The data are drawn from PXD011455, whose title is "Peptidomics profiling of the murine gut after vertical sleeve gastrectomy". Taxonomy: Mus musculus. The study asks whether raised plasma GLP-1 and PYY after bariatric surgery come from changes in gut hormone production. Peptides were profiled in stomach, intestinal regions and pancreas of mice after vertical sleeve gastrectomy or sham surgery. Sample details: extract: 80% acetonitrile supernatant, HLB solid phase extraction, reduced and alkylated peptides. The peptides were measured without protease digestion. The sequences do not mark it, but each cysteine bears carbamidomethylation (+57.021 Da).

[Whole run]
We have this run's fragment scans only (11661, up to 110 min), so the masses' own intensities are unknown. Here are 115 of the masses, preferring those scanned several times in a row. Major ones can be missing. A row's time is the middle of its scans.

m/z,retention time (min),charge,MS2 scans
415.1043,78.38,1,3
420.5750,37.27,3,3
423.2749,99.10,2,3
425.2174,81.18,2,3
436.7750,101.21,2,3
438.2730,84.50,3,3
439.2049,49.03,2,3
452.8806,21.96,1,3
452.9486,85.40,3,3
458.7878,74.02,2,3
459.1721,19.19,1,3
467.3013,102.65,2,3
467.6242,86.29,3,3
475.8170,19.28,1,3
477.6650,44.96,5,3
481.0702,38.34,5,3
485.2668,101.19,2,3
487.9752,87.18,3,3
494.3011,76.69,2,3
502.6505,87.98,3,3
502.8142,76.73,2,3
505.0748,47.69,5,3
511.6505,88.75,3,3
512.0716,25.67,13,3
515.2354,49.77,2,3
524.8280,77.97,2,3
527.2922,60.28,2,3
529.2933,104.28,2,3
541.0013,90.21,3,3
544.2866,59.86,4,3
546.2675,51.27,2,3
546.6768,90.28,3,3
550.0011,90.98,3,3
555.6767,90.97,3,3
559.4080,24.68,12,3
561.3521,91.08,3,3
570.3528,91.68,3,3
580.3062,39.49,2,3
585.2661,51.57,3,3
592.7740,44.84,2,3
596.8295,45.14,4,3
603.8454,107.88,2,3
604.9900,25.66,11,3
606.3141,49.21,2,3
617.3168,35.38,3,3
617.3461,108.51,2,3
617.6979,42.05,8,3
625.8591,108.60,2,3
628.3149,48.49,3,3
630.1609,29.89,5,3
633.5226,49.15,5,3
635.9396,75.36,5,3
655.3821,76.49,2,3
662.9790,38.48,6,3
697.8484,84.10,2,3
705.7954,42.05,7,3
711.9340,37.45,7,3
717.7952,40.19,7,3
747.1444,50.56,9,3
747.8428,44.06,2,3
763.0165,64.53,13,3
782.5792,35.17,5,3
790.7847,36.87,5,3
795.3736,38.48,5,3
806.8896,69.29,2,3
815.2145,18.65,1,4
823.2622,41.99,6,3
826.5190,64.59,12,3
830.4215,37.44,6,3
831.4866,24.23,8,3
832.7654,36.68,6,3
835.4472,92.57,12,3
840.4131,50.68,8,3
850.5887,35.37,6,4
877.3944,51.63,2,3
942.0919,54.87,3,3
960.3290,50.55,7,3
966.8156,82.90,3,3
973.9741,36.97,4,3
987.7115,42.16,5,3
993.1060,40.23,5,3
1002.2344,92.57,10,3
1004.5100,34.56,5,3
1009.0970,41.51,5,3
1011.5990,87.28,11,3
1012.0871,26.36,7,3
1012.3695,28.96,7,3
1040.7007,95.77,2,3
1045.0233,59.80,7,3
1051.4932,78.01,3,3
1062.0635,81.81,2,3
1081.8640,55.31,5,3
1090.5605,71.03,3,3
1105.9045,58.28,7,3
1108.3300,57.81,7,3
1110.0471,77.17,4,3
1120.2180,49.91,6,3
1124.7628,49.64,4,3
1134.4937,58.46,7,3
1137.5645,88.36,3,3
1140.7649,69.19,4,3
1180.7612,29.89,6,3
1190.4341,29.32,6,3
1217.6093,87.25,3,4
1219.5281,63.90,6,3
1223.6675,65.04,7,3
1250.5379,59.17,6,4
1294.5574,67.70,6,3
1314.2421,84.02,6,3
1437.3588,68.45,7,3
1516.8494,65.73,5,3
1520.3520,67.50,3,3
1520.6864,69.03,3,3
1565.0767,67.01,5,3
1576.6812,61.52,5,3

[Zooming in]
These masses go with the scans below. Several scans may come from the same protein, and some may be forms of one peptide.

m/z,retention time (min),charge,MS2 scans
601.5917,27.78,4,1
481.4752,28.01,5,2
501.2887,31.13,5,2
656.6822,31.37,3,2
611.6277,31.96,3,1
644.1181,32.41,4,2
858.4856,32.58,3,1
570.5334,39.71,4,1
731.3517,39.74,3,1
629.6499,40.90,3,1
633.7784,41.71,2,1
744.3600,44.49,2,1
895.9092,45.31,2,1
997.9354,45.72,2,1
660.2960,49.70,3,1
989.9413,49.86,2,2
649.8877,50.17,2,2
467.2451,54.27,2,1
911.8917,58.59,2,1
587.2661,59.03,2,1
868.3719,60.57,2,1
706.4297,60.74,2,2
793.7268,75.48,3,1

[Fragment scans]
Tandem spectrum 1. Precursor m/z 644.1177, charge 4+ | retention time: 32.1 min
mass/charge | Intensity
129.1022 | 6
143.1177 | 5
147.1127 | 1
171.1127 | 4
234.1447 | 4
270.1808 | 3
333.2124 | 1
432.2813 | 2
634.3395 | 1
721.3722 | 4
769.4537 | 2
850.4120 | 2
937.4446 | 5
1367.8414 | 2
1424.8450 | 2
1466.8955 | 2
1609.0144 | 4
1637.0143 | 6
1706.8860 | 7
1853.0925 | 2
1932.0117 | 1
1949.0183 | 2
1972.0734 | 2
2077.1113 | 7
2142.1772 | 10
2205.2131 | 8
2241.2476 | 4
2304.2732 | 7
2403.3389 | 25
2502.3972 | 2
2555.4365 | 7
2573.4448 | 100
Hits:
1. AVVVKKIETRDGKLVSESSDVVSK (0.99)
From: Keratin, type II cytoskeletal 8 (Krt8, P11679) (or a close relative)
Fragment annotation: y(1) (147.1127), y(2) (234.1447), y(3) (333.2124), y(4) (432.2813), y(6) (634.3395), y(7) (721.3722), y(8) (850.4120), y(9) (937.4446), y(16) (1706.8860), y(18) (1949.0183), y(19) (2077.1113), y(20) (2205.2131), y(21) (2304.2732), y(22) (2403.3389), y(23) (2502.3972), b(2) (171.1127), b(3) (270.1808), b(13) (1424.8450), b(15) (1637.0143), b(17) (1853.0925), b(20) (2142.1772), b(21) (2241.2476), y(1)-H2O (129.1022), a(2) (143.1177), a(15) (1609.0144), prec (2573.4448)

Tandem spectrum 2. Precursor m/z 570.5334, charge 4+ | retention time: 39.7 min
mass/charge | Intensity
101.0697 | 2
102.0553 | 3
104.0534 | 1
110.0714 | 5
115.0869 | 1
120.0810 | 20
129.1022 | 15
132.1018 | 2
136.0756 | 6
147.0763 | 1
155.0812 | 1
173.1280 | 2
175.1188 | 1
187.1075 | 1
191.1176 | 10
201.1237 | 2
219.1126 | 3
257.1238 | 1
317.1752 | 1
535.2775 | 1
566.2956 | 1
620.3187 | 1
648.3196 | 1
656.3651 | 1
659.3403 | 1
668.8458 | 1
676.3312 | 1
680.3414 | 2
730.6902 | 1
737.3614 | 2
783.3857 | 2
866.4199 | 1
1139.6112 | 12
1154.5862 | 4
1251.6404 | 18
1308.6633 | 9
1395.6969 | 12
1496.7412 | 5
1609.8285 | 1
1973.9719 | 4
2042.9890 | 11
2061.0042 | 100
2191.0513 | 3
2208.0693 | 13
Hits:
1. AFSSRSFTSGPGARISSSSFSR (0.99)
From: Keratin, type II cytoskeletal 8 (Krt8, P11679) (or a close relative)
Fragment annotation: y(1) (175.1188), y(11) (1154.5862), y(12) (1251.6404), y(13) (1308.6633), y(14) (1395.6969), y(15) (1496.7412), y(19) (1973.9719), y(20) (2061.0042), y(21) (2208.0693), b(2) (219.1126), b(7) (783.3857), y(20)-H2O (2042.9890), y(21)-NH3 (2191.0513), b(8)-H2O (866.4199), a(2) (191.1176), int(GP) (155.0812), int(IS-CO) (173.1280), int(IS) (201.1237), imm. F (120.0810)

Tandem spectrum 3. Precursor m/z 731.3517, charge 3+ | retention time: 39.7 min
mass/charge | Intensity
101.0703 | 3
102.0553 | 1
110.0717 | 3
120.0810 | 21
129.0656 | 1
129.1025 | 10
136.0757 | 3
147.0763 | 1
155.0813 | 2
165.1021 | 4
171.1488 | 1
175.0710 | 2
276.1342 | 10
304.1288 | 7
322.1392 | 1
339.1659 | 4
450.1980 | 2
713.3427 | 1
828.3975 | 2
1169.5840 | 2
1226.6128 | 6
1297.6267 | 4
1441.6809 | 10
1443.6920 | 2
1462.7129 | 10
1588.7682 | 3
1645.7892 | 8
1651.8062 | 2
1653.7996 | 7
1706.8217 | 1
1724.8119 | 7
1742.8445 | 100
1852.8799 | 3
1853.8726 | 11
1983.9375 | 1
Hits:
1. SSFQPGFGSAGGSNTFSRTTKA (0.90)
From: Keratin, type II cytoskeletal 8 (Krt8, P11679) (or a close relative)
Fragment annotation: y(11) (1169.5840), y(12) (1226.6128), y(16) (1588.7682), y(17) (1645.7892), y(18) (1742.8445), b(2) (175.0710), b(3) (322.1392), b(4) (450.1980), y(19)-H2O (1852.8799), y(19)-NH3 (1853.8726), b(3)-H2O (304.1288), a(2) (147.0763), int(AG) (129.0656), int(PG) (155.0813), int(FQ) (276.1342), imm. Q (101.0703), imm. F (120.0810)

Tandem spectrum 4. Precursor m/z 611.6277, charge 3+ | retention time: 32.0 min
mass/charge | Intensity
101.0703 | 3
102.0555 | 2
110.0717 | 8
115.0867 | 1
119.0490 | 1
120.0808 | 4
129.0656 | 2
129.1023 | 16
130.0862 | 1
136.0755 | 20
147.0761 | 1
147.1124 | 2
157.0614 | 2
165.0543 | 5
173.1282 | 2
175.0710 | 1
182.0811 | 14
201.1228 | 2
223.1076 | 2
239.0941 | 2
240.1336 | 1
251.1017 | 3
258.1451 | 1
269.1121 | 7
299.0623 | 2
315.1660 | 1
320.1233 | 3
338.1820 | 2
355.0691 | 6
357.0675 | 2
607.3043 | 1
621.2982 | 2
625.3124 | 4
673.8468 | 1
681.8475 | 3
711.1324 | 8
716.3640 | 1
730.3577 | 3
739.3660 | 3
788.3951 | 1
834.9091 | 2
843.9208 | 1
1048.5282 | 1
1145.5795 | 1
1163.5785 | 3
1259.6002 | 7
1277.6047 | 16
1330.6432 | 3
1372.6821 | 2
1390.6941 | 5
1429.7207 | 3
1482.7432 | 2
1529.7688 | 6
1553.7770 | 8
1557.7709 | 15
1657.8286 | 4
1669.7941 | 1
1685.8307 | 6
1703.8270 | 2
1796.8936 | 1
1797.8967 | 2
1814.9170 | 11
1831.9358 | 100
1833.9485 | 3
Hits:
1. SIHTKTTSGYSGGLSSSY (0.90)
From: Keratin, type II cytoskeletal 8 (Krt8, P11679) (or a close relative)
Fragment annotation: y(1) (182.0811), y(2) (269.1121), b(2) (201.1228), b(3) (338.1820), b(13) (1277.6047), b(14) (1390.6941), b(15)++ (739.3660), y(2)-H2O (251.1017), b(13)-H2O (1259.6002), b(14)-H2O (1372.6821), b(15)-H2O++ (730.3577), a(2) (173.1282), int(GLS-H2O) (240.1336), int(GLS) (258.1451), int(SGGL) (315.1660), imm. H (110.0717), imm. Y (136.0755)

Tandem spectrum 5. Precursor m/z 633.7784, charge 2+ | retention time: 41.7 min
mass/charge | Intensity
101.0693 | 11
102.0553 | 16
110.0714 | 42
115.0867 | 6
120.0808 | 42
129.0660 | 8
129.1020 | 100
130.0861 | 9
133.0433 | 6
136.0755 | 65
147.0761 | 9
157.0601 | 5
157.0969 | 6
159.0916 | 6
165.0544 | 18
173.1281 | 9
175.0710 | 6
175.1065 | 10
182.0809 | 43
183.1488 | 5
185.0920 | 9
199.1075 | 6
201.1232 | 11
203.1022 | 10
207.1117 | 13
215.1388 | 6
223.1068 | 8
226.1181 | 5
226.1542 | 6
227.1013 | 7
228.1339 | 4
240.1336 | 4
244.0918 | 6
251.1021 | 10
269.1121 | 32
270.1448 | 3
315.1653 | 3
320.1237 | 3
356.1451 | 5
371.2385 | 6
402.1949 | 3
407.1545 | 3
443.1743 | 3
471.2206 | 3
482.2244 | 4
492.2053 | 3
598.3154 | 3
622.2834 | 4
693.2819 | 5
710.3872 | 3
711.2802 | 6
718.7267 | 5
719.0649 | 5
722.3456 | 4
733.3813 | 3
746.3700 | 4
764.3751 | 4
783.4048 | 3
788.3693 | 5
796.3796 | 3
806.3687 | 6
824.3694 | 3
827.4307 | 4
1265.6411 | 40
Against scan 4, this peptide measures about 566.32 Da lighter. Shared peaks include scan 4's y(1) and y(2). Moved by the same mass: scan 4's b(13) to 711.2802 (b(8) here), b(14) to 824.3694 (b(9) here).
Hits:
1. TTSGYSGGLSSSY (0.99)
From: Keratin, type II cytoskeletal 8 (Krt8, P11679) (or a close relative)
Fragment annotation: y(1) (182.0809), y(2) (269.1121), y(3) (356.1451), y(4) (443.1743), b(2) (203.1022), b(8) (711.2802), b(9) (824.3694), y(2)-H2O (251.1021), b(2)-H2O (185.0920), b(5)-H2O (492.2053), b(8)-H2O (693.2819), b(9)-H2O (806.3687), a(2) (175.1065), a(9) (796.3796), int(GGL) (228.1339), int(SGGL) (315.1653), imm. Y (136.0755)

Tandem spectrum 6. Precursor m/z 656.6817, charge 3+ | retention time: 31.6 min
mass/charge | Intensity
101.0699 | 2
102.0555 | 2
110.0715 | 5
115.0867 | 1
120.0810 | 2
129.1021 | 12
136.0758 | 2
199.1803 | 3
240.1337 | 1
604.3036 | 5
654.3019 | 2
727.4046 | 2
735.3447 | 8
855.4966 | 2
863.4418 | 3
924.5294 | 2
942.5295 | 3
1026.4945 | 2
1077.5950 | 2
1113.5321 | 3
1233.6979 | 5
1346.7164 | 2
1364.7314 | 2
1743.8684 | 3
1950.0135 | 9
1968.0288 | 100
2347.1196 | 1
Hits:
1. [Acetyl]-SIRVTQKSYKMSTSGPR (0.90)
From: Keratin, type II cytoskeletal 8 (Krt8, P11679) (or a close relative)
Fragment annotation: y(6) (604.3036), y(7) (735.3447), y(8) (863.4418), y(9) (1026.4945), y(10) (1113.5321), b(6) (727.4046), b(7) (855.4966), b(8) (942.5295), b(10) (1233.6979), b(11) (1364.7314), b(8)-H2O (924.5294), b(11)-H2O (1346.7164), a(1) (102.0555), prec (1968.0288), imm. Q (101.0699), imm. Y (136.0758)

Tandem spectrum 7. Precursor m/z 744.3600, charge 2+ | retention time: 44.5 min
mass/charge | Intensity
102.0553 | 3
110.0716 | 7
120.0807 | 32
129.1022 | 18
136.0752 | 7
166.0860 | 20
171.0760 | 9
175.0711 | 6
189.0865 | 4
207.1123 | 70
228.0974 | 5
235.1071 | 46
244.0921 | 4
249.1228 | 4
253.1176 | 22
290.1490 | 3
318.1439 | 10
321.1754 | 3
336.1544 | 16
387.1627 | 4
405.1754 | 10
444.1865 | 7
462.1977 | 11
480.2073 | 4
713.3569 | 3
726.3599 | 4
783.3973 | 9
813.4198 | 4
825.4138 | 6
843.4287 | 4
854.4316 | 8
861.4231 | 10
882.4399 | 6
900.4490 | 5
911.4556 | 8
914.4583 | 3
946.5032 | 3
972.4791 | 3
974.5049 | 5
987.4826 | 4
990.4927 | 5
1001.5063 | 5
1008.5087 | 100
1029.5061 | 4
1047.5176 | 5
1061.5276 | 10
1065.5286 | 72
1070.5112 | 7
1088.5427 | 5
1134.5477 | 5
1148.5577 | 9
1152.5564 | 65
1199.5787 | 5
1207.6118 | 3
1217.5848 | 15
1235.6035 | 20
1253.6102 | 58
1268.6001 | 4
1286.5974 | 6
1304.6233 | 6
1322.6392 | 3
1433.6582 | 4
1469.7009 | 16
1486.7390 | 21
Hits:
1. SFTSGPGARISSSSF (0.99)
From: Keratin, type II cytoskeletal 8 (Krt8, P11679) (or a close relative)
Fragment annotation: y(1) (166.0860), y(2) (253.1176), y(7) (783.3973), y(8) (854.4316), y(9) (911.4556), y(10) (1008.5087), y(11) (1065.5286), y(12) (1152.5564), y(13) (1253.6102), b(2) (235.1071), b(3) (336.1544), b(5) (480.2073), b(9) (861.4231), b(10) (974.5049), b(11) (1061.5276), b(12) (1148.5577), b(13) (1235.6035), b(14) (1322.6392), y(10)-H2O (990.4927), y(11)-H2O (1047.5176), y(12)-H2O (1134.5477), b(3)-H2O (318.1439), b(4)-H2O (405.1754), b(5)-H2O (462.1977), b(13)-H2O (1217.5848), b(14)-H2O (1304.6233), a(2) (207.1123), a(10) (946.5032), int(TS-H2O) (171.0760), int(SS) (175.0711), int(TS) (189.0865), int(FT) (249.1228), imm. F (120.0807)

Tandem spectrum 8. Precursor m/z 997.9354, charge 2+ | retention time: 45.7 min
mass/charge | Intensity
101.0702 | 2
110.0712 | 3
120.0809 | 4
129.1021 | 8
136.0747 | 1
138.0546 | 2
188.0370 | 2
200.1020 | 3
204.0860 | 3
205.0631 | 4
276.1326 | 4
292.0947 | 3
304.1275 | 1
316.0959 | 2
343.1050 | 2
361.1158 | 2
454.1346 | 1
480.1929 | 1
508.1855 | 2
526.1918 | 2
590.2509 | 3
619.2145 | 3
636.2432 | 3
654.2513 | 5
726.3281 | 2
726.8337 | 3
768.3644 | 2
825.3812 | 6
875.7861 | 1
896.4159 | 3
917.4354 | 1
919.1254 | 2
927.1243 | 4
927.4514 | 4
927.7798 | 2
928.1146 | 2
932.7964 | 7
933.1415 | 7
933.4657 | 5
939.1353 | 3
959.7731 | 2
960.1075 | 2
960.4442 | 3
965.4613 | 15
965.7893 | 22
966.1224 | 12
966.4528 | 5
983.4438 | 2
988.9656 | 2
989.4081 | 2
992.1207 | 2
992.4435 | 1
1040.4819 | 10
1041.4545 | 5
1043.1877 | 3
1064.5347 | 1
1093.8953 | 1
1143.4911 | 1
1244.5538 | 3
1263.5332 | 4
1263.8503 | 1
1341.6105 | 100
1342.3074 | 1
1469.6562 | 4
Hits:
1. GM[Oxidation]SSFQPGFGSAGGSNTFSR (0.99)
From: Keratin, type II cytoskeletal 8 (Krt8, P11679) (or a close relative)
Fragment annotation: y(7) (768.3644), y(8) (825.3812), y(9) (896.4159), y(10) (983.4438), y(11) (1040.4819), y(13) (1244.5538), y(14) (1341.6105), y(15) (1469.6562), b(2) (205.0631), b(3) (292.0947), b(5) (526.1918), b(6) (654.2513), y(15)-H2O++ (726.3281), y(15)-NH3++ (726.8337), b(4)-H2O (361.1158), b(5)-H2O (508.1855), b(6)-CH4SO (590.2509), b(6)-H2O (636.2432), prec-NH3++ (989.4081), int(FQ) (276.1326), imm. Q (101.0702), imm. F (120.0809)

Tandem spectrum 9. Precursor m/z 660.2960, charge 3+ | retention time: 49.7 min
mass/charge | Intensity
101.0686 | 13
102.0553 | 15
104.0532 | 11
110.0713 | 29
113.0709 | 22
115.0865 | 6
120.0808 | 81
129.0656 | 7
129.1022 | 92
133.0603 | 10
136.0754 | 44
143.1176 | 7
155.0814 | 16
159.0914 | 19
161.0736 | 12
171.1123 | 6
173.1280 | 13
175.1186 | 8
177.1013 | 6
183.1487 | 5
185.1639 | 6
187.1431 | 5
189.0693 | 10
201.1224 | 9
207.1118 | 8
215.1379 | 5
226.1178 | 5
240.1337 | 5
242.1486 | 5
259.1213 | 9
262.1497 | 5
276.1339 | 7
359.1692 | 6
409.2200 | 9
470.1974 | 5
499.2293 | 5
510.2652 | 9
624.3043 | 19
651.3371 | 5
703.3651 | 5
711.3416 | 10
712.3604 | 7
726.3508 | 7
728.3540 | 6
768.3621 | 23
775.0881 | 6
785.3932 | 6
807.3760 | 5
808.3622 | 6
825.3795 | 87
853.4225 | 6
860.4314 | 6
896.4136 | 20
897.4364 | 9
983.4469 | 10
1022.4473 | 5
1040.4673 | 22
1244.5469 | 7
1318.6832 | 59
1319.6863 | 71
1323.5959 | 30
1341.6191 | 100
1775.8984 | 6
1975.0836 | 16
Compared with scan 8, this peptide measures about 15.99 Da lighter. Recurring here: scan 8's y(7), y(8), y(9), y(10), y(11), y(13) and y(14). Shifted by that mass: that scan's b(2) to 189.0693.
Hits:
1. GMSSFQPGFGSAGGSNTFSR (0.99)
From: Keratin, type II cytoskeletal 8 (Krt8, P11679) (or a close relative)
Fragment annotation: y(1) (175.1186), y(2) (262.1497), y(3) (409.2200), y(4) (510.2652), y(5) (624.3043), y(6) (711.3416), y(7) (768.3621), y(8) (825.3795), y(9) (896.4136), y(10) (983.4469), y(11) (1040.4673), y(13) (1244.5469), y(14) (1341.6191), b(2) (189.0693), y(8)-H2O (807.3760), y(8)-NH3 (808.3622), y(11)-H2O (1022.4473), y(14)-H2O (1323.5959), y(15)-H2O++ (726.3508), a(2) (161.0736), int(AG) (129.0656), int(PG) (155.0814), int(QP) (226.1178), int(FQ) (276.1339), int(PGFG) (359.1692), imm. M (104.0532), imm. F (120.0808)

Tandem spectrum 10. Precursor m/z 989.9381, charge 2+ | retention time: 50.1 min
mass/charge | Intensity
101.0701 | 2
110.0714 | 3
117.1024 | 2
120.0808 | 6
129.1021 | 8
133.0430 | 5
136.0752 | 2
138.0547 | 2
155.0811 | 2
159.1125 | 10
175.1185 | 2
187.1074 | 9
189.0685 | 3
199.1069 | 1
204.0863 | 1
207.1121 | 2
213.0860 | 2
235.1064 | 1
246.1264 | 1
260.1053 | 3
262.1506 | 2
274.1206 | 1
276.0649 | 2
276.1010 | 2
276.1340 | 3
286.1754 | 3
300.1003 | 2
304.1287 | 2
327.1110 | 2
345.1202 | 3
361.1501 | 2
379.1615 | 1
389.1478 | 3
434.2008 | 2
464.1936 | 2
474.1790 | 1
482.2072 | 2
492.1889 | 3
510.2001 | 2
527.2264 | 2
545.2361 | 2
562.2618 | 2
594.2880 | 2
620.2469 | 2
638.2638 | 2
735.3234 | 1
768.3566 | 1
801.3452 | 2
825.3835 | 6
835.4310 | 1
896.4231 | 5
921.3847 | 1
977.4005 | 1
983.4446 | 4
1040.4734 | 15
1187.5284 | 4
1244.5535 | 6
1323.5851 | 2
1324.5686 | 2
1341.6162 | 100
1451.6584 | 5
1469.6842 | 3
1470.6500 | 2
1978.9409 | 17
Same neutral mass as scan 9, in a different charge state and at about the same time. Shared peaks include scan 9's y(2), y(7), y(8), y(9), y(10), y(11), y(13) and y(14).
Hits:
1. GMSSFQPGFGSAGGSNTFSR (0.99)
From: Keratin, type II cytoskeletal 8 (Krt8, P11679) (or a close relative)
Fragment annotation: y(1) (175.1185), y(2) (262.1506), y(7) (768.3566), y(8) (825.3835), y(9) (896.4231), y(10) (983.4446), y(11) (1040.4734), y(12) (1187.5284), y(13) (1244.5535), y(14) (1341.6162), y(15) (1469.6842), b(2) (189.0685), b(3) (276.1010), b(5) (510.2001), b(6) (638.2638), b(7) (735.3234), y(14)-H2O (1323.5851), y(14)-NH3 (1324.5686), y(15)-H2O (1451.6584), b(4)-H2O (345.1202), b(5)-H2O (492.1889), b(6)-H2O (620.2469), b(9)-H2O (921.3847), a(5) (482.2072), int(PG) (155.0811), int(SF-CO) (207.1121), int(SF) (235.1064), int(FQ) (276.1340), imm. Q (101.0701), imm. F (120.0808)

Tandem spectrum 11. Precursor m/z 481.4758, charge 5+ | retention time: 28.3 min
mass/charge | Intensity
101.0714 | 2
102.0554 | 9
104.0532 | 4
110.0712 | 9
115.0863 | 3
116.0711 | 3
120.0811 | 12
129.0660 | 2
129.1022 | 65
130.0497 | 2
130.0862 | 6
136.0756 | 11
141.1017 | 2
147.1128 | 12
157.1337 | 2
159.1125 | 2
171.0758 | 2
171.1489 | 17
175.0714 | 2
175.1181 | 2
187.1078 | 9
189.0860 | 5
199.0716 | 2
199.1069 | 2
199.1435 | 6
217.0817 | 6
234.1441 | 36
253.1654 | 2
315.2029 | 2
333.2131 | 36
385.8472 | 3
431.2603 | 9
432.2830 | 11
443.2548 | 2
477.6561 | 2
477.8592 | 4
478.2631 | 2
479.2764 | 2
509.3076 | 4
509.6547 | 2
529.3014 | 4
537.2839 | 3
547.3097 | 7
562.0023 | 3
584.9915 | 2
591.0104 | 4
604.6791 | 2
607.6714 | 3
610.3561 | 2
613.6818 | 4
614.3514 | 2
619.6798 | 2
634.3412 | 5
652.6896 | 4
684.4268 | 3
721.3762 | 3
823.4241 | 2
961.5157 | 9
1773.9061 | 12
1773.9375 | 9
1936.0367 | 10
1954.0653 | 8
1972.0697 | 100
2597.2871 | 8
Relative to scan 1, this peptide measures about 170.10 Da lighter. Shared peaks include scan 1's y(1), y(2), y(3), y(4), y(6) and y(7). Shifted by that mass: scan 1's b(20) to 1972.0697 (b(18) here).
Hits:
1. VVKKIETRDGKLVSESSDVVSK (0.90)
From: Keratin, type II cytoskeletal 8 (Krt8, P11679) (or a close relative)
Fragment annotation: y(1) (147.1128), y(2) (234.1441), y(3) (333.2131), y(4) (432.2830), y(5) (547.3097), y(6) (634.3412), y(7) (721.3762), b(2) (199.1435), b(12)++ (684.4268), b(17)+++ (619.6798), b(18) (1972.0697), y(1)-H2O (129.1022), y(1)-NH3 (130.0862), y(3)-H2O (315.2029), y(5)-H2O (529.3014), b(18)-H2O (1954.0653), a(2) (171.1489), int(VS-CO) (159.1125), int(SS) (175.0714), int(VS) (187.1078), int(SE-CO) (189.0860), int(SE-H2O) (199.0716), int(SE) (217.0817), imm. E (102.0554)

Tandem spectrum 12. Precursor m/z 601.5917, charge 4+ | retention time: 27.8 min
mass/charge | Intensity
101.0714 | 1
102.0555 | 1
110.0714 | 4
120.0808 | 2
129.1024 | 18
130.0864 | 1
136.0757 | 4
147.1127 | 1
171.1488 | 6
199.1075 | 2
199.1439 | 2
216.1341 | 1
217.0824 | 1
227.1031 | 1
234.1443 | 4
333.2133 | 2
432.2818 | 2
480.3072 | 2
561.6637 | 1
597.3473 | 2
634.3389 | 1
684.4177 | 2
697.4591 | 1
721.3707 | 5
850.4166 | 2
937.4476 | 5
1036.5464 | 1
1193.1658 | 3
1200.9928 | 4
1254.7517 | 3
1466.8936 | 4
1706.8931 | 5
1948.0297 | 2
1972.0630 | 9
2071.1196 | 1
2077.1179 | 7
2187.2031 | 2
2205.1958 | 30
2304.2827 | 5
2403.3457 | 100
Same neutral mass as scan 11, in a different charge state and at about the same time. The peaks in common include scan 11's b(12)++, b(18), y(1), y(2), y(3), y(4), y(6) and y(7).
Hits:
1. VVKKIETRDGKLVSESSDVVSK (0.99)
From: Keratin, type II cytoskeletal 8 (Krt8, P11679) (or a close relative)
Fragment annotation: y(1) (147.1127), y(2) (234.1443), y(3) (333.2133), y(4) (432.2818), y(6) (634.3389), y(7) (721.3707), y(8) (850.4166), y(9) (937.4476), y(16) (1706.8931), y(19) (2077.1179), y(20) (2205.1958), y(21) (2304.2827), b(2) (199.1439), b(6) (697.4591), b(11) (1254.7517), b(12)++ (684.4177), b(13) (1466.8936), b(15)+++ (561.6637), b(18) (1972.0630), b(19) (2071.1196), y(1)-H2O (129.1024), y(1)-NH3 (130.0864), y(2)-H2O (216.1341), y(20)-H2O (2187.2031), a(2) (171.1488), prec (2403.3457), int(SE) (217.0824), imm. E (102.0555)

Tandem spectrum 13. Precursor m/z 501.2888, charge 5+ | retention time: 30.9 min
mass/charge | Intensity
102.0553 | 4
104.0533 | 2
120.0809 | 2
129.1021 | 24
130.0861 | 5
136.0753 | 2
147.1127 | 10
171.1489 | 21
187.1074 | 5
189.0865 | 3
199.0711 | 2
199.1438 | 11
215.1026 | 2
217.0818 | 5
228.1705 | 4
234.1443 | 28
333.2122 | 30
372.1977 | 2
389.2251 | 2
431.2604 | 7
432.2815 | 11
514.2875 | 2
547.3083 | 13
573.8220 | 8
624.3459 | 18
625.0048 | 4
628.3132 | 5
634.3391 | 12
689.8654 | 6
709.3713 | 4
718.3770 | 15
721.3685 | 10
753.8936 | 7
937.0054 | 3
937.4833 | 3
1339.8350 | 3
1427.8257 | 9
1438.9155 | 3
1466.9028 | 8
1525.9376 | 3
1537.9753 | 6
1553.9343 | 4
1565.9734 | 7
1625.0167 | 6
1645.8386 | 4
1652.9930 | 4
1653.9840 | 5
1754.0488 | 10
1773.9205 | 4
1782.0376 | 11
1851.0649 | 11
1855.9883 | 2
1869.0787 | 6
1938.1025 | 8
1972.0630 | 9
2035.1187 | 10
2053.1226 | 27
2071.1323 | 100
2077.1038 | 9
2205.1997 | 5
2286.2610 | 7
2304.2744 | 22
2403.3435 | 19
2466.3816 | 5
Relative to scan 1, this peptide measures about 71.03 Da lighter. Shared peaks include scan 1's y(3), y(4), y(6), y(7), y(19), y(20), y(21) and y(22). Moved by the same mass: that scan's b(3) to 199.1438 (b(2) here), b(15) to 1565.9734 (b(14) here), b(17) to 1782.0376 (b(16) here), b(20) to 2071.1323 (b(19) here).
Hits:
1. VVVKKIETRDGKLVSESSDVVSK (0.99)
From: Keratin, type II cytoskeletal 8 (Krt8, P11679) (or a close relative)
Fragment annotation: y(1) (147.1127), y(2) (234.1443), y(3) (333.2122), y(4) (432.2815), y(5) (547.3083), y(6) (634.3391), y(7) (721.3685), y(19) (2077.1038), y(20) (2205.1997), y(21) (2304.2744), y(22) (2403.3435), b(2) (199.1438), b(13) (1466.9028), b(14) (1565.9734), b(15) (1652.9930), b(16) (1782.0376), b(17) (1869.0787), b(19) (2071.1323), y(1)-H2O (129.1021), y(1)-NH3 (130.0861), y(21)-H2O (2286.2610), b(17)-H2O (1851.0649), b(18)-H2O (1938.1025), b(19)-H2O (2053.1226), a(2) (171.1489), a(13) (1438.9155), a(14) (1537.9753), a(15) (1625.0167), a(16) (1754.0488), int(VS) (187.1074), int(SE-CO) (189.0865), int(SE-H2O) (199.0711), int(DV) (215.1026), int(SE) (217.0818), int(VK) (228.1705), imm. E (102.0553), b(15) 13C (1653.9840)

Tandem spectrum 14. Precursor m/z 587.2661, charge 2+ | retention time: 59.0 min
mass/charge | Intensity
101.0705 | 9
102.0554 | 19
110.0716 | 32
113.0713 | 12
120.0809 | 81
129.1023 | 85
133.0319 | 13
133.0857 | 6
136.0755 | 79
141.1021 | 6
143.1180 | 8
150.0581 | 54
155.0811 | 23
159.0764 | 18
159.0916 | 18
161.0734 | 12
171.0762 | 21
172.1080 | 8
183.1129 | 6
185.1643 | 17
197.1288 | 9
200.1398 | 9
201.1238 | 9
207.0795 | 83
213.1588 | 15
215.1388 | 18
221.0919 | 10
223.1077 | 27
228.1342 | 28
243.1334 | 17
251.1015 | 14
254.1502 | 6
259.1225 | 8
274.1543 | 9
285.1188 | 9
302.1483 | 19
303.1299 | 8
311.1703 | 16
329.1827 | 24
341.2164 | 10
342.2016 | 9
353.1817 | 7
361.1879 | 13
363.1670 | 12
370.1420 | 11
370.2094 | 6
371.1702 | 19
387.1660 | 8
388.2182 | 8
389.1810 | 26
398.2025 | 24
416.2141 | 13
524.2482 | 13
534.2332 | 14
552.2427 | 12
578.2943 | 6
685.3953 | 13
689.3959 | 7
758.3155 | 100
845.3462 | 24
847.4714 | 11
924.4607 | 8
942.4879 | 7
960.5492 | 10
Hits:
1. GGLTSPGFSYGM (0.99)
From: Keratin, type II cytoskeletal 8 (Krt8, P11679) (or a close relative)
Fragment annotation: y(1) (150.0581), y(2) (207.0795), y(3) (370.1420), y(7) (758.3155), y(8) (845.3462), b(3) (228.1342), b(4) (329.1827), b(5) (416.2141), b(4)-H2O (311.1703), b(5)-H2O (398.2025), a(3) (200.1398), a(5) (388.2182), int(PG) (155.0811), int(LT-H2O) (197.1288), int(LT) (215.1388), int(YG) (221.0919), int(SY-CO) (223.1077), int(SY) (251.1015), int(PGF) (302.1483), int(SPGF) (389.1810), int(PGFSY) (552.2427), imm. F (120.0809), imm. Y (136.0755)

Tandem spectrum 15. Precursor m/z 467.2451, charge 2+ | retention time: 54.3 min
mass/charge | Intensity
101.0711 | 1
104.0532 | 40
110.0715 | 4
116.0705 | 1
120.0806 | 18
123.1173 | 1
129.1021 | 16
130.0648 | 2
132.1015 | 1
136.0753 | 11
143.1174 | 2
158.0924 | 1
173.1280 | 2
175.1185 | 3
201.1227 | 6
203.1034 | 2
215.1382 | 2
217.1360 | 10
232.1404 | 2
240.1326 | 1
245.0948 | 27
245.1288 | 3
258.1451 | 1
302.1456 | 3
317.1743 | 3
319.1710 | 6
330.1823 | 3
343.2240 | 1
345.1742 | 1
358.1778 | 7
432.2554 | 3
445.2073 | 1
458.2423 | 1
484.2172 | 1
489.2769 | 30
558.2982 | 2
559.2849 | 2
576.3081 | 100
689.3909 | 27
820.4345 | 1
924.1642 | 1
Hits:
1. [Acetyl]-AMISGLSGR (0.99)
From: Myosin light chain kinase, smooth muscle (Mylk, Q6PDN3)
Fragment annotation: y(1) (175.1185), y(2) (232.1404), y(3) (319.1710), y(4) (432.2554), y(5) (489.2769), y(6) (576.3081), y(7) (689.3909), y(8) (820.4345), b(2) (245.0948), b(3) (358.1778), b(4) (445.2073), y(1)-NH3 (158.0924), y(3)-NH3 (302.1456), y(6)-H2O (558.2982), y(6)-NH3 (559.2849), b(5)-H2O (484.2172), a(3) (330.1823), prec-H2O++ (458.2423), int(IS-CO) (173.1280), int(IS) (201.1227), int(MI-CO) (217.1360), int(ISG-H2O) (240.1326), int(MI) (245.1288), int(ISG) (258.1451), int(SGLS) (345.1742), imm. M (104.0532)

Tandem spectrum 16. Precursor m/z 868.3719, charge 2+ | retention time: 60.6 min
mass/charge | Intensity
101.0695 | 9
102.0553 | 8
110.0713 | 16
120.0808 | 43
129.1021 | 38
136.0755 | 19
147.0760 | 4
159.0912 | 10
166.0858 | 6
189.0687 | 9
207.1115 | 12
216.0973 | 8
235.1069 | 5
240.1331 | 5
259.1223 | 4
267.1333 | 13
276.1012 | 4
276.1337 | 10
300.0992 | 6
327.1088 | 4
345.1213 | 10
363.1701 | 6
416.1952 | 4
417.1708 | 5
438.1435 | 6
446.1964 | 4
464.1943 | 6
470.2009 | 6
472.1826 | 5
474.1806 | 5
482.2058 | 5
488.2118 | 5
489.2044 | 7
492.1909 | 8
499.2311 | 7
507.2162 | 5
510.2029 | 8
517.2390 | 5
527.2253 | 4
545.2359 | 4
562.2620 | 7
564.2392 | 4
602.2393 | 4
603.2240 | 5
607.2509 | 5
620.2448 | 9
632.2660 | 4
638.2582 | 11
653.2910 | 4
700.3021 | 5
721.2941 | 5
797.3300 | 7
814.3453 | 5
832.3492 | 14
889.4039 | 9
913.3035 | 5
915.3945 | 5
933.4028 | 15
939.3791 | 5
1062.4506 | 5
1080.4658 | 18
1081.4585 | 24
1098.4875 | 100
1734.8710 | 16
Against scan 10, this peptide measures about 243.13 Da lighter. Recurring here: that scan's b(2), b(3), b(5) and b(6). Moved by the same mass: scan 10's y(9) to 653.2910 (y(7) here), y(11) to 797.3300 (y(9) here), y(14) to 1098.4875 (y(12) here).
Hits:
1. GMSSFQPGFGSAGGSNTF (0.90)
From: Keratin, type II cytoskeletal 8 (Krt8, P11679) (or a close relative)
Fragment annotation: y(1) (166.0858), y(2) (267.1333), y(7) (653.2910), y(9) (797.3300), y(12) (1098.4875), b(2) (189.0687), b(3) (276.1012), b(5) (510.2029), b(6) (638.2582), y(3)-H2O (363.1701), y(5)-H2O (507.2162), y(6)-H2O (564.2392), y(12)-H2O (1080.4658), y(12)-NH3 (1081.4585), b(4)-H2O (345.1213), b(5)-H2O (492.1909), b(6)-H2O (620.2448), a(5) (482.2058), int(SF-CO) (207.1115), int(NT) (216.0973), int(SF) (235.1069), int(FQ) (276.1337), int(PGFGSA) (517.2390), imm. Q (101.0695), imm. F (120.0808)

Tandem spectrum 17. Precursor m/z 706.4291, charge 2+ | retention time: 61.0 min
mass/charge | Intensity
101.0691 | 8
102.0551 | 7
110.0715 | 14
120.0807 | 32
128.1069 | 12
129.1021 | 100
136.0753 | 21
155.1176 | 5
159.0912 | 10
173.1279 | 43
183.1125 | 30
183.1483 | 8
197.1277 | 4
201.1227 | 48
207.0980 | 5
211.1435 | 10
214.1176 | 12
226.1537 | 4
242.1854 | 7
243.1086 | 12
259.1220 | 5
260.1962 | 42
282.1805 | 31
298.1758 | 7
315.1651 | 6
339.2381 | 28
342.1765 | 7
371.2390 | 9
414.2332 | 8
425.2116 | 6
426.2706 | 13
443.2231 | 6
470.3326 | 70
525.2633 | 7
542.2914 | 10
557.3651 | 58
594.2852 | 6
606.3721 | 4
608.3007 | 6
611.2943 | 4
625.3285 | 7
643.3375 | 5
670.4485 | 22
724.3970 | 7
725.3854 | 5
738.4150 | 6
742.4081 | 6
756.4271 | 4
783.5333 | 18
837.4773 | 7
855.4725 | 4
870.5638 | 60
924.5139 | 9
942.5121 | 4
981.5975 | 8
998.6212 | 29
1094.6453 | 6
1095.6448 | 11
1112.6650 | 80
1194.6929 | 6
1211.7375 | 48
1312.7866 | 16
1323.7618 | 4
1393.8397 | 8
Hits:
1. VTVNQSLLSPLKL (0.99)
From: Keratin, type II cytoskeletal 8 (Krt8, P11679) (or a close relative)
Fragment annotation: y(2) (260.1962), y(4) (470.3326), y(5) (557.3651), y(6) (670.4485), y(7) (783.5333), y(8) (870.5638), y(9) (998.6212), y(10) (1112.6650), y(11) (1211.7375), y(11)++ (606.3721), y(12) (1312.7866), b(2) (201.1227), b(4) (414.2332), b(5) (542.2914), b(7) (742.4081), y(2)-H2O (242.1854), y(9)-NH3 (981.5975), y(10)-H2O (1094.6453), y(10)-NH3 (1095.6448), b(2)-H2O (183.1125), b(3)-H2O (282.1805), b(5)-NH3 (525.2633), b(7)-H2O (724.3970), b(7)-NH3 (725.3854), b(8)-H2O (837.4773), b(9)-H2O (924.5139), a(2) (173.1279), int(PL-CO) (183.1483), int(PL) (211.1435), int(VN) (214.1176), int(NQ) (243.1086), int(LSP) (298.1758), int(TVN) (315.1651), int(PLK) (339.2381), int(VNQ) (342.1765), int(SPLK) (426.2706), int(TVNQ) (443.2231), imm. Q (101.0691)

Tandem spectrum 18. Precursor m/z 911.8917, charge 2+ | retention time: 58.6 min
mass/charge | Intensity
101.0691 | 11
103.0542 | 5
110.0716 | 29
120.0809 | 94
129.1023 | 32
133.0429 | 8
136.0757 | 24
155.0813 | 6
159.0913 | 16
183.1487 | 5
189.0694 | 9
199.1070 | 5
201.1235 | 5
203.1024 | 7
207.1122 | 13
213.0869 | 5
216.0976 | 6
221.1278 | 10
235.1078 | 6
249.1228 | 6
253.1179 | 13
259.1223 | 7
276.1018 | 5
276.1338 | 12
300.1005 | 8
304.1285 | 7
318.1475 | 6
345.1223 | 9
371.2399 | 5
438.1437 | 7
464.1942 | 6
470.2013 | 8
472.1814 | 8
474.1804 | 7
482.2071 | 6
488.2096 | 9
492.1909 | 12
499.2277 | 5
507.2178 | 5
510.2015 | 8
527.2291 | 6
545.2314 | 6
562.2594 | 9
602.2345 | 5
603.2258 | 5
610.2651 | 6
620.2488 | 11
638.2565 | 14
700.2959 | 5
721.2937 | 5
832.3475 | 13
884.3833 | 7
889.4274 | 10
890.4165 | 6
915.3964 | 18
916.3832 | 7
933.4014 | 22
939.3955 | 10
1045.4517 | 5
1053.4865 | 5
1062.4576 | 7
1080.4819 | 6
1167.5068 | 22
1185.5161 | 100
Against scan 16, this peptide measures about 87.04 Da heavier. Shared peaks include that scan's b(2), b(3), b(5) and b(6). Shifted by that mass: that scan's y(1) to 253.1179 (y(2) here), y(9) to 884.3833 (y(10) here), y(12) to 1185.5161 (y(13) here).
Hits:
1. GMSSFQPGFGSAGGSNTFS (0.90)
From: Keratin, type II cytoskeletal 8 (Krt8, P11679) (or a close relative)
Fragment annotation: y(2) (253.1179), y(10) (884.3833), y(13) (1185.5161), b(2) (189.0694), b(3) (276.1018), b(5) (510.2015), b(6) (638.2565), b(9) (939.3955), y(2)-H2O (235.1078), y(13)-H2O (1167.5068), b(4)-H2O (345.1223), b(5)-H2O (492.1909), b(6)-H2O (620.2488), a(5) (482.2071), a(6) (610.2651), int(PG) (155.0813), int(NT) (216.0976), int(TF-CO) (221.1278), int(TF) (249.1228), int(FQ) (276.1338), imm. F (120.0809)

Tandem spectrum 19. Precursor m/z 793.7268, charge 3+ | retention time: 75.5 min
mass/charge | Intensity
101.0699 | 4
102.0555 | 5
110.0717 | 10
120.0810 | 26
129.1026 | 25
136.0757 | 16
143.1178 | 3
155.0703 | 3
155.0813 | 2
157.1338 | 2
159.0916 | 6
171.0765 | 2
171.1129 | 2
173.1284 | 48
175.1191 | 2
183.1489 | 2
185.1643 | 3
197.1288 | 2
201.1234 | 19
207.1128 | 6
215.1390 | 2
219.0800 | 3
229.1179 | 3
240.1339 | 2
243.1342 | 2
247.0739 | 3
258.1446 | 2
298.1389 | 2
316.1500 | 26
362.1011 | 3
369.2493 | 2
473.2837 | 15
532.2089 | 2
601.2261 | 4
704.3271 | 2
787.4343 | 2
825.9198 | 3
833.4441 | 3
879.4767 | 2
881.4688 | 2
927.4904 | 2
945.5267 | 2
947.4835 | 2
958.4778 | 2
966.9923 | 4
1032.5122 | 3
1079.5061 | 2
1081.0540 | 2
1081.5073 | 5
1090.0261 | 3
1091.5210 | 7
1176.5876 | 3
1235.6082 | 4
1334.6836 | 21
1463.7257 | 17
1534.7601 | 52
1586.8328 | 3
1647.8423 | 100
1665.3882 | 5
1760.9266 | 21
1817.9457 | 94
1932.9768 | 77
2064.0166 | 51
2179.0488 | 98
Hits:
1. SLDMDGIIAEVRAQYEDIANR (0.99)
From: Keratin, type II cytoskeletal 8 (Krt8, P11679) (or a close relative)
Fragment annotation: y(1) (175.1191), y(4) (473.2837), y(9) (1079.5061), y(10) (1235.6082), y(11) (1334.6836), y(12) (1463.7257), y(13) (1534.7601), y(14) (1647.8423), y(15) (1760.9266), y(16) (1817.9457), y(17) (1932.9768), y(17)++ (966.9923), y(18) (2064.0166), y(18)++ (1032.5122), y(19) (2179.0488), y(19)++ (1090.0261), b(2) (201.1234), b(3) (316.1500), y(17)-NH3++ (958.4778), y(19)-NH3++ (1081.5073), b(3)-H2O (298.1389), b(6)-H2O (601.2261), a(2) (173.1284), int(GI-CO) (143.1178), int(GI) (171.1129), int(DM-CO) (219.0800), int(LD) (229.1179), int(DM) (247.0739), int(DMD) (362.1011), imm. Q (101.0699), imm. E (102.0555), imm. Y (136.0757)

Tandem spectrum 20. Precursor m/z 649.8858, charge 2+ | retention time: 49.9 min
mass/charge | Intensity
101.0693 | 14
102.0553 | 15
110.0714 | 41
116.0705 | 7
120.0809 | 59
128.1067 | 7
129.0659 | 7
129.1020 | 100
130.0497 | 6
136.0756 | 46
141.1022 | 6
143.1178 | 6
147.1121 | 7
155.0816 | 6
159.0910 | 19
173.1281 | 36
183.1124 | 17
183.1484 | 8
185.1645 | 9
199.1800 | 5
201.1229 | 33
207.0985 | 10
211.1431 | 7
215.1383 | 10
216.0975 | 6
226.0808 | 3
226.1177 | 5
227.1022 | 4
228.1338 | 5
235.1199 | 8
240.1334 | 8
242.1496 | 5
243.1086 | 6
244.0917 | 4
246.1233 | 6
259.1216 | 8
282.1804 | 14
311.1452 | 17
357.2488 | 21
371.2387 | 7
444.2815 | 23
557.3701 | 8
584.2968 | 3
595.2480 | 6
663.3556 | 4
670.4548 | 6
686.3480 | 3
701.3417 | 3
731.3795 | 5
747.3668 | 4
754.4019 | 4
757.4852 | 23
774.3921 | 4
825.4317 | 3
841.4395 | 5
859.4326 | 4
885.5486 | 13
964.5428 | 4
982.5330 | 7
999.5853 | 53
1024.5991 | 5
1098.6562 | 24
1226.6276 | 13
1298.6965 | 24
Against scan 17, the neutral mass is about 113.09 Da lighter. Recurring here: scan 17's b(2). Moved by the same mass: scan 17's y(2) to 147.1121 (y(1) here), y(4) to 357.2488 (y(3) here), y(5) to 444.2815 (y(4) here), y(6) to 557.3701 (y(5) here), y(7) to 670.4548 (y(6) here).
Hits:
1. VTVNQSLLSPLK (0.99)
From: Keratin, type II cytoskeletal 8 (Krt8, P11679) (or a close relative)
Fragment annotation: y(1) (147.1121), y(3) (357.2488), y(4) (444.2815), y(5) (557.3701), y(6) (670.4548), y(7) (757.4852), y(8) (885.5486), y(9) (999.5853), y(10) (1098.6562), b(2) (201.1229), y(1)-H2O (129.1020), b(2)-H2O (183.1124), b(3)-H2O (282.1804), a(2) (173.1281)

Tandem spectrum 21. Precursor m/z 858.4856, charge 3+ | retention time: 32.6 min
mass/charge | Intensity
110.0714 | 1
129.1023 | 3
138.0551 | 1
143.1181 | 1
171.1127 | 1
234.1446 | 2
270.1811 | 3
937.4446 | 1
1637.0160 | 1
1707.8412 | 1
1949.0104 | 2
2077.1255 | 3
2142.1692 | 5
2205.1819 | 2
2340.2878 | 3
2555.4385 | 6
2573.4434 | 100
The same neutral mass as scan 1, in a different charge state and at about the same time. Shared peaks include that scan's b(3), b(15), b(20), y(2), y(9), y(18), y(19) and y(20).
Hits:
1. AVVVKKIETRDGKLVSESSDVVSK (0.90)
From: Keratin, type II cytoskeletal 8 (Krt8, P11679) (or a close relative)
Fragment annotation: y(2) (234.1446), y(9) (937.4446), y(18) (1949.0104), y(19) (2077.1255), y(20) (2205.1819), b(2) (171.1127), b(3) (270.1811), b(15) (1637.0160), b(20) (2142.1692), b(22) (2340.2878), y(1)-H2O (129.1023), a(2) (143.1181), prec (2573.4434)

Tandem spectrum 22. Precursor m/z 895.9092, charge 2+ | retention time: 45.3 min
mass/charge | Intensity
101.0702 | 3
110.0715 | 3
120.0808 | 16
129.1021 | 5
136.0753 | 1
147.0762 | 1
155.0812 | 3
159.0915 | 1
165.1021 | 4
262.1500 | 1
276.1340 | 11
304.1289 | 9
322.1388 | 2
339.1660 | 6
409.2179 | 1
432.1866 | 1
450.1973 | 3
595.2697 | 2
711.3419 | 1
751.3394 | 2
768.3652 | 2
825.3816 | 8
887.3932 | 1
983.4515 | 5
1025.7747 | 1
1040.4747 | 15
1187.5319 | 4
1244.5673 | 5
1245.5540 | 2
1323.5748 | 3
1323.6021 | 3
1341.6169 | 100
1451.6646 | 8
Compared with scan 10, this peptide measures about 188.06 Da lighter. Shared peaks include that scan's y(2), y(7), y(8), y(10), y(11), y(12), y(13) and y(14). Moved by the same mass: scan 10's b(5) to 322.1388 (b(3) here), b(6) to 450.1973 (b(4) here).
Hits:
1. SSFQPGFGSAGGSNTFSR (0.99)
From: Keratin, type II cytoskeletal 8 (Krt8, P11679) (or a close relative)
Fragment annotation: y(2) (262.1500), y(3) (409.2179), y(6) (711.3419), y(7) (768.3652), y(8) (825.3816), y(10) (983.4515), y(11) (1040.4747), y(12) (1187.5319), y(13) (1244.5673), y(14) (1341.6169), b(3) (322.1388), b(4) (450.1973), b(7) (751.3394), y(14)-H2O (1323.6021), y(15)-H2O (1451.6646), b(3)-H2O (304.1289), b(4)-H2O (432.1866), a(2) (147.0762), prec-NH3++ (887.3932), int(PG) (155.0812), int(FQ) (276.1340), imm. Q (101.0702), imm. F (120.0808)

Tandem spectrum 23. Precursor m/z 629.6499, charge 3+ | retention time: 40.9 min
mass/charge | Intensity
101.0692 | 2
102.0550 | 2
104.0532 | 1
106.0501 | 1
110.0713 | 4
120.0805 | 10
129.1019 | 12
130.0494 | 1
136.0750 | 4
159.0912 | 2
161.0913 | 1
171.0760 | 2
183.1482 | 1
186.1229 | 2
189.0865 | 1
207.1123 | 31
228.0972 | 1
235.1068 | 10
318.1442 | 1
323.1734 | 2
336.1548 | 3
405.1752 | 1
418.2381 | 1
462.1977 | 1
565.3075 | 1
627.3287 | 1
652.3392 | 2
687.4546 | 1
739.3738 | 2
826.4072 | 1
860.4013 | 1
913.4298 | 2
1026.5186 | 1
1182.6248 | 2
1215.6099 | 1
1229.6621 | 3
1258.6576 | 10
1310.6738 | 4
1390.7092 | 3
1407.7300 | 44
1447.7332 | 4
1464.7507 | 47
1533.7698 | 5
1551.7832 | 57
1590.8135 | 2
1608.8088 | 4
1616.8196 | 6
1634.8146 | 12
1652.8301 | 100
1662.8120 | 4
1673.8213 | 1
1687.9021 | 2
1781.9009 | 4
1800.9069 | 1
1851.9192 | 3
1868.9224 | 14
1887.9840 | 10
Compared with scan 7, this peptide measures about 399.22 Da heavier. The peaks in common include that scan's b(2) and b(3). Moved by the same mass: that scan's y(1) to 565.3075 (y(5) here), y(2) to 652.3392 (y(6) here), y(7) to 1182.6248 (y(11) here), y(9) to 1310.6738 (y(13) here), y(10) to 1407.7300 (y(14) here).
Hits:
1. SFTSGPGARISSSSFSRVG (0.99)
From: Keratin, type II cytoskeletal 8 (Krt8, P11679) (or a close relative)
Fragment annotation: y(4) (418.2381), y(5) (565.3075), y(6) (652.3392), y(7) (739.3738), y(8) (826.4072), y(9) (913.4298), y(10) (1026.5186), y(11) (1182.6248), y(12)++ (627.3287), y(13) (1310.6738), y(14) (1407.7300), y(15) (1464.7507), y(16) (1551.7832), y(17) (1652.8301), b(2) (235.1068), b(3) (336.1548), y(14)-NH3 (1390.7092), y(15)-NH3 (1447.7332), y(16)-H2O (1533.7698), y(17)-H2O (1634.8146), y(18)-H2O (1781.9009), b(3)-H2O (318.1442), b(4)-H2O (405.1752), b(5)-H2O (462.1977), a(2) (207.1123), int(TS-CO) (161.0913), int(TS-H2O) (171.0760), int(TS) (189.0865), imm. F (120.0805)

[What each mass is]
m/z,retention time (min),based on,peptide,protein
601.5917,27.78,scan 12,VVKKIETRDGKLVSESSDVVSK,Krt8 (or a close relative)
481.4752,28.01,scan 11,VVKKIETRDGKLVSESSDVVSK,Krt8 (or a close relative)
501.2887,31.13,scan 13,VVVKKIETRDGKLVSESSDVVSK,Krt8 (or a close relative)
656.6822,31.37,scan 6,[Acetyl]-SIRVTQKSYKMSTSGPR,Krt8 (or a close relative)
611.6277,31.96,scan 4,SIHTKTTSGYSGGLSSSY,Krt8 (or a close relative)
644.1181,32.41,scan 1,AVVVKKIETRDGKLVSESSDVVSK,Krt8 (or a close relative)
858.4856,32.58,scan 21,AVVVKKIETRDGKLVSESSDVVSK,Krt8 (or a close relative)
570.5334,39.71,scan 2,AFSSRSFTSGPGARISSSSFSR,Krt8 (or a close relative)
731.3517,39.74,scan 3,SSFQPGFGSAGGSNTFSRTTKA,Krt8 (or a close relative)
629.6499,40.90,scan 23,SFTSGPGARISSSSFSRVG,Krt8 (or a close relative)
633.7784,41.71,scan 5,TTSGYSGGLSSSY,Krt8 (or a close relative)
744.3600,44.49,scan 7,SFTSGPGARISSSSF,Krt8 (or a close relative)
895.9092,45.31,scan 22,SSFQPGFGSAGGSNTFSR,Krt8 (or a close relative)
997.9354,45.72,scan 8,GM[Oxidation]SSFQPGFGSAGGSNTFSR,Krt8 (or a close relative)
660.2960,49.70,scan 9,GMSSFQPGFGSAGGSNTFSR,Krt8 (or a close relative)
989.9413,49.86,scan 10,GMSSFQPGFGSAGGSNTFSR,Krt8 (or a close relative)
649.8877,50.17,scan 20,VTVNQSLLSPLK,Krt8 (or a close relative)
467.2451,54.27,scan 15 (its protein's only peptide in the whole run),[Acetyl]-AMISGLSGR,Mylk (rests on one peptide)
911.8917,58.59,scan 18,GMSSFQPGFGSAGGSNTFS,Krt8 (or a close relative)
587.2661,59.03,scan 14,GGLTSPGFSYGM,Krt8 (or a close relative)
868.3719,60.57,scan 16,GMSSFQPGFGSAGGSNTF,Krt8 (or a close relative)
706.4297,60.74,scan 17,VTVNQSLLSPLKL,Krt8 (or a close relative)
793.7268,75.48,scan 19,SLDMDGIIAEVRAQYEDIANR,Krt8 (or a close relative)

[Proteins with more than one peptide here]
- Scans 1, 2, 3, 4, 5, 6, 7, 8, 9, 10, 11, 12, 13, 14, 16, 17, 18, 19, 20, 21, 22 and 23: 18 peptides of Keratin, type II cytoskeletal 8 (Krt8, P11679). These scans cover residues 2-42, 72-84, 259-279 and 416-490 of its 490 residues.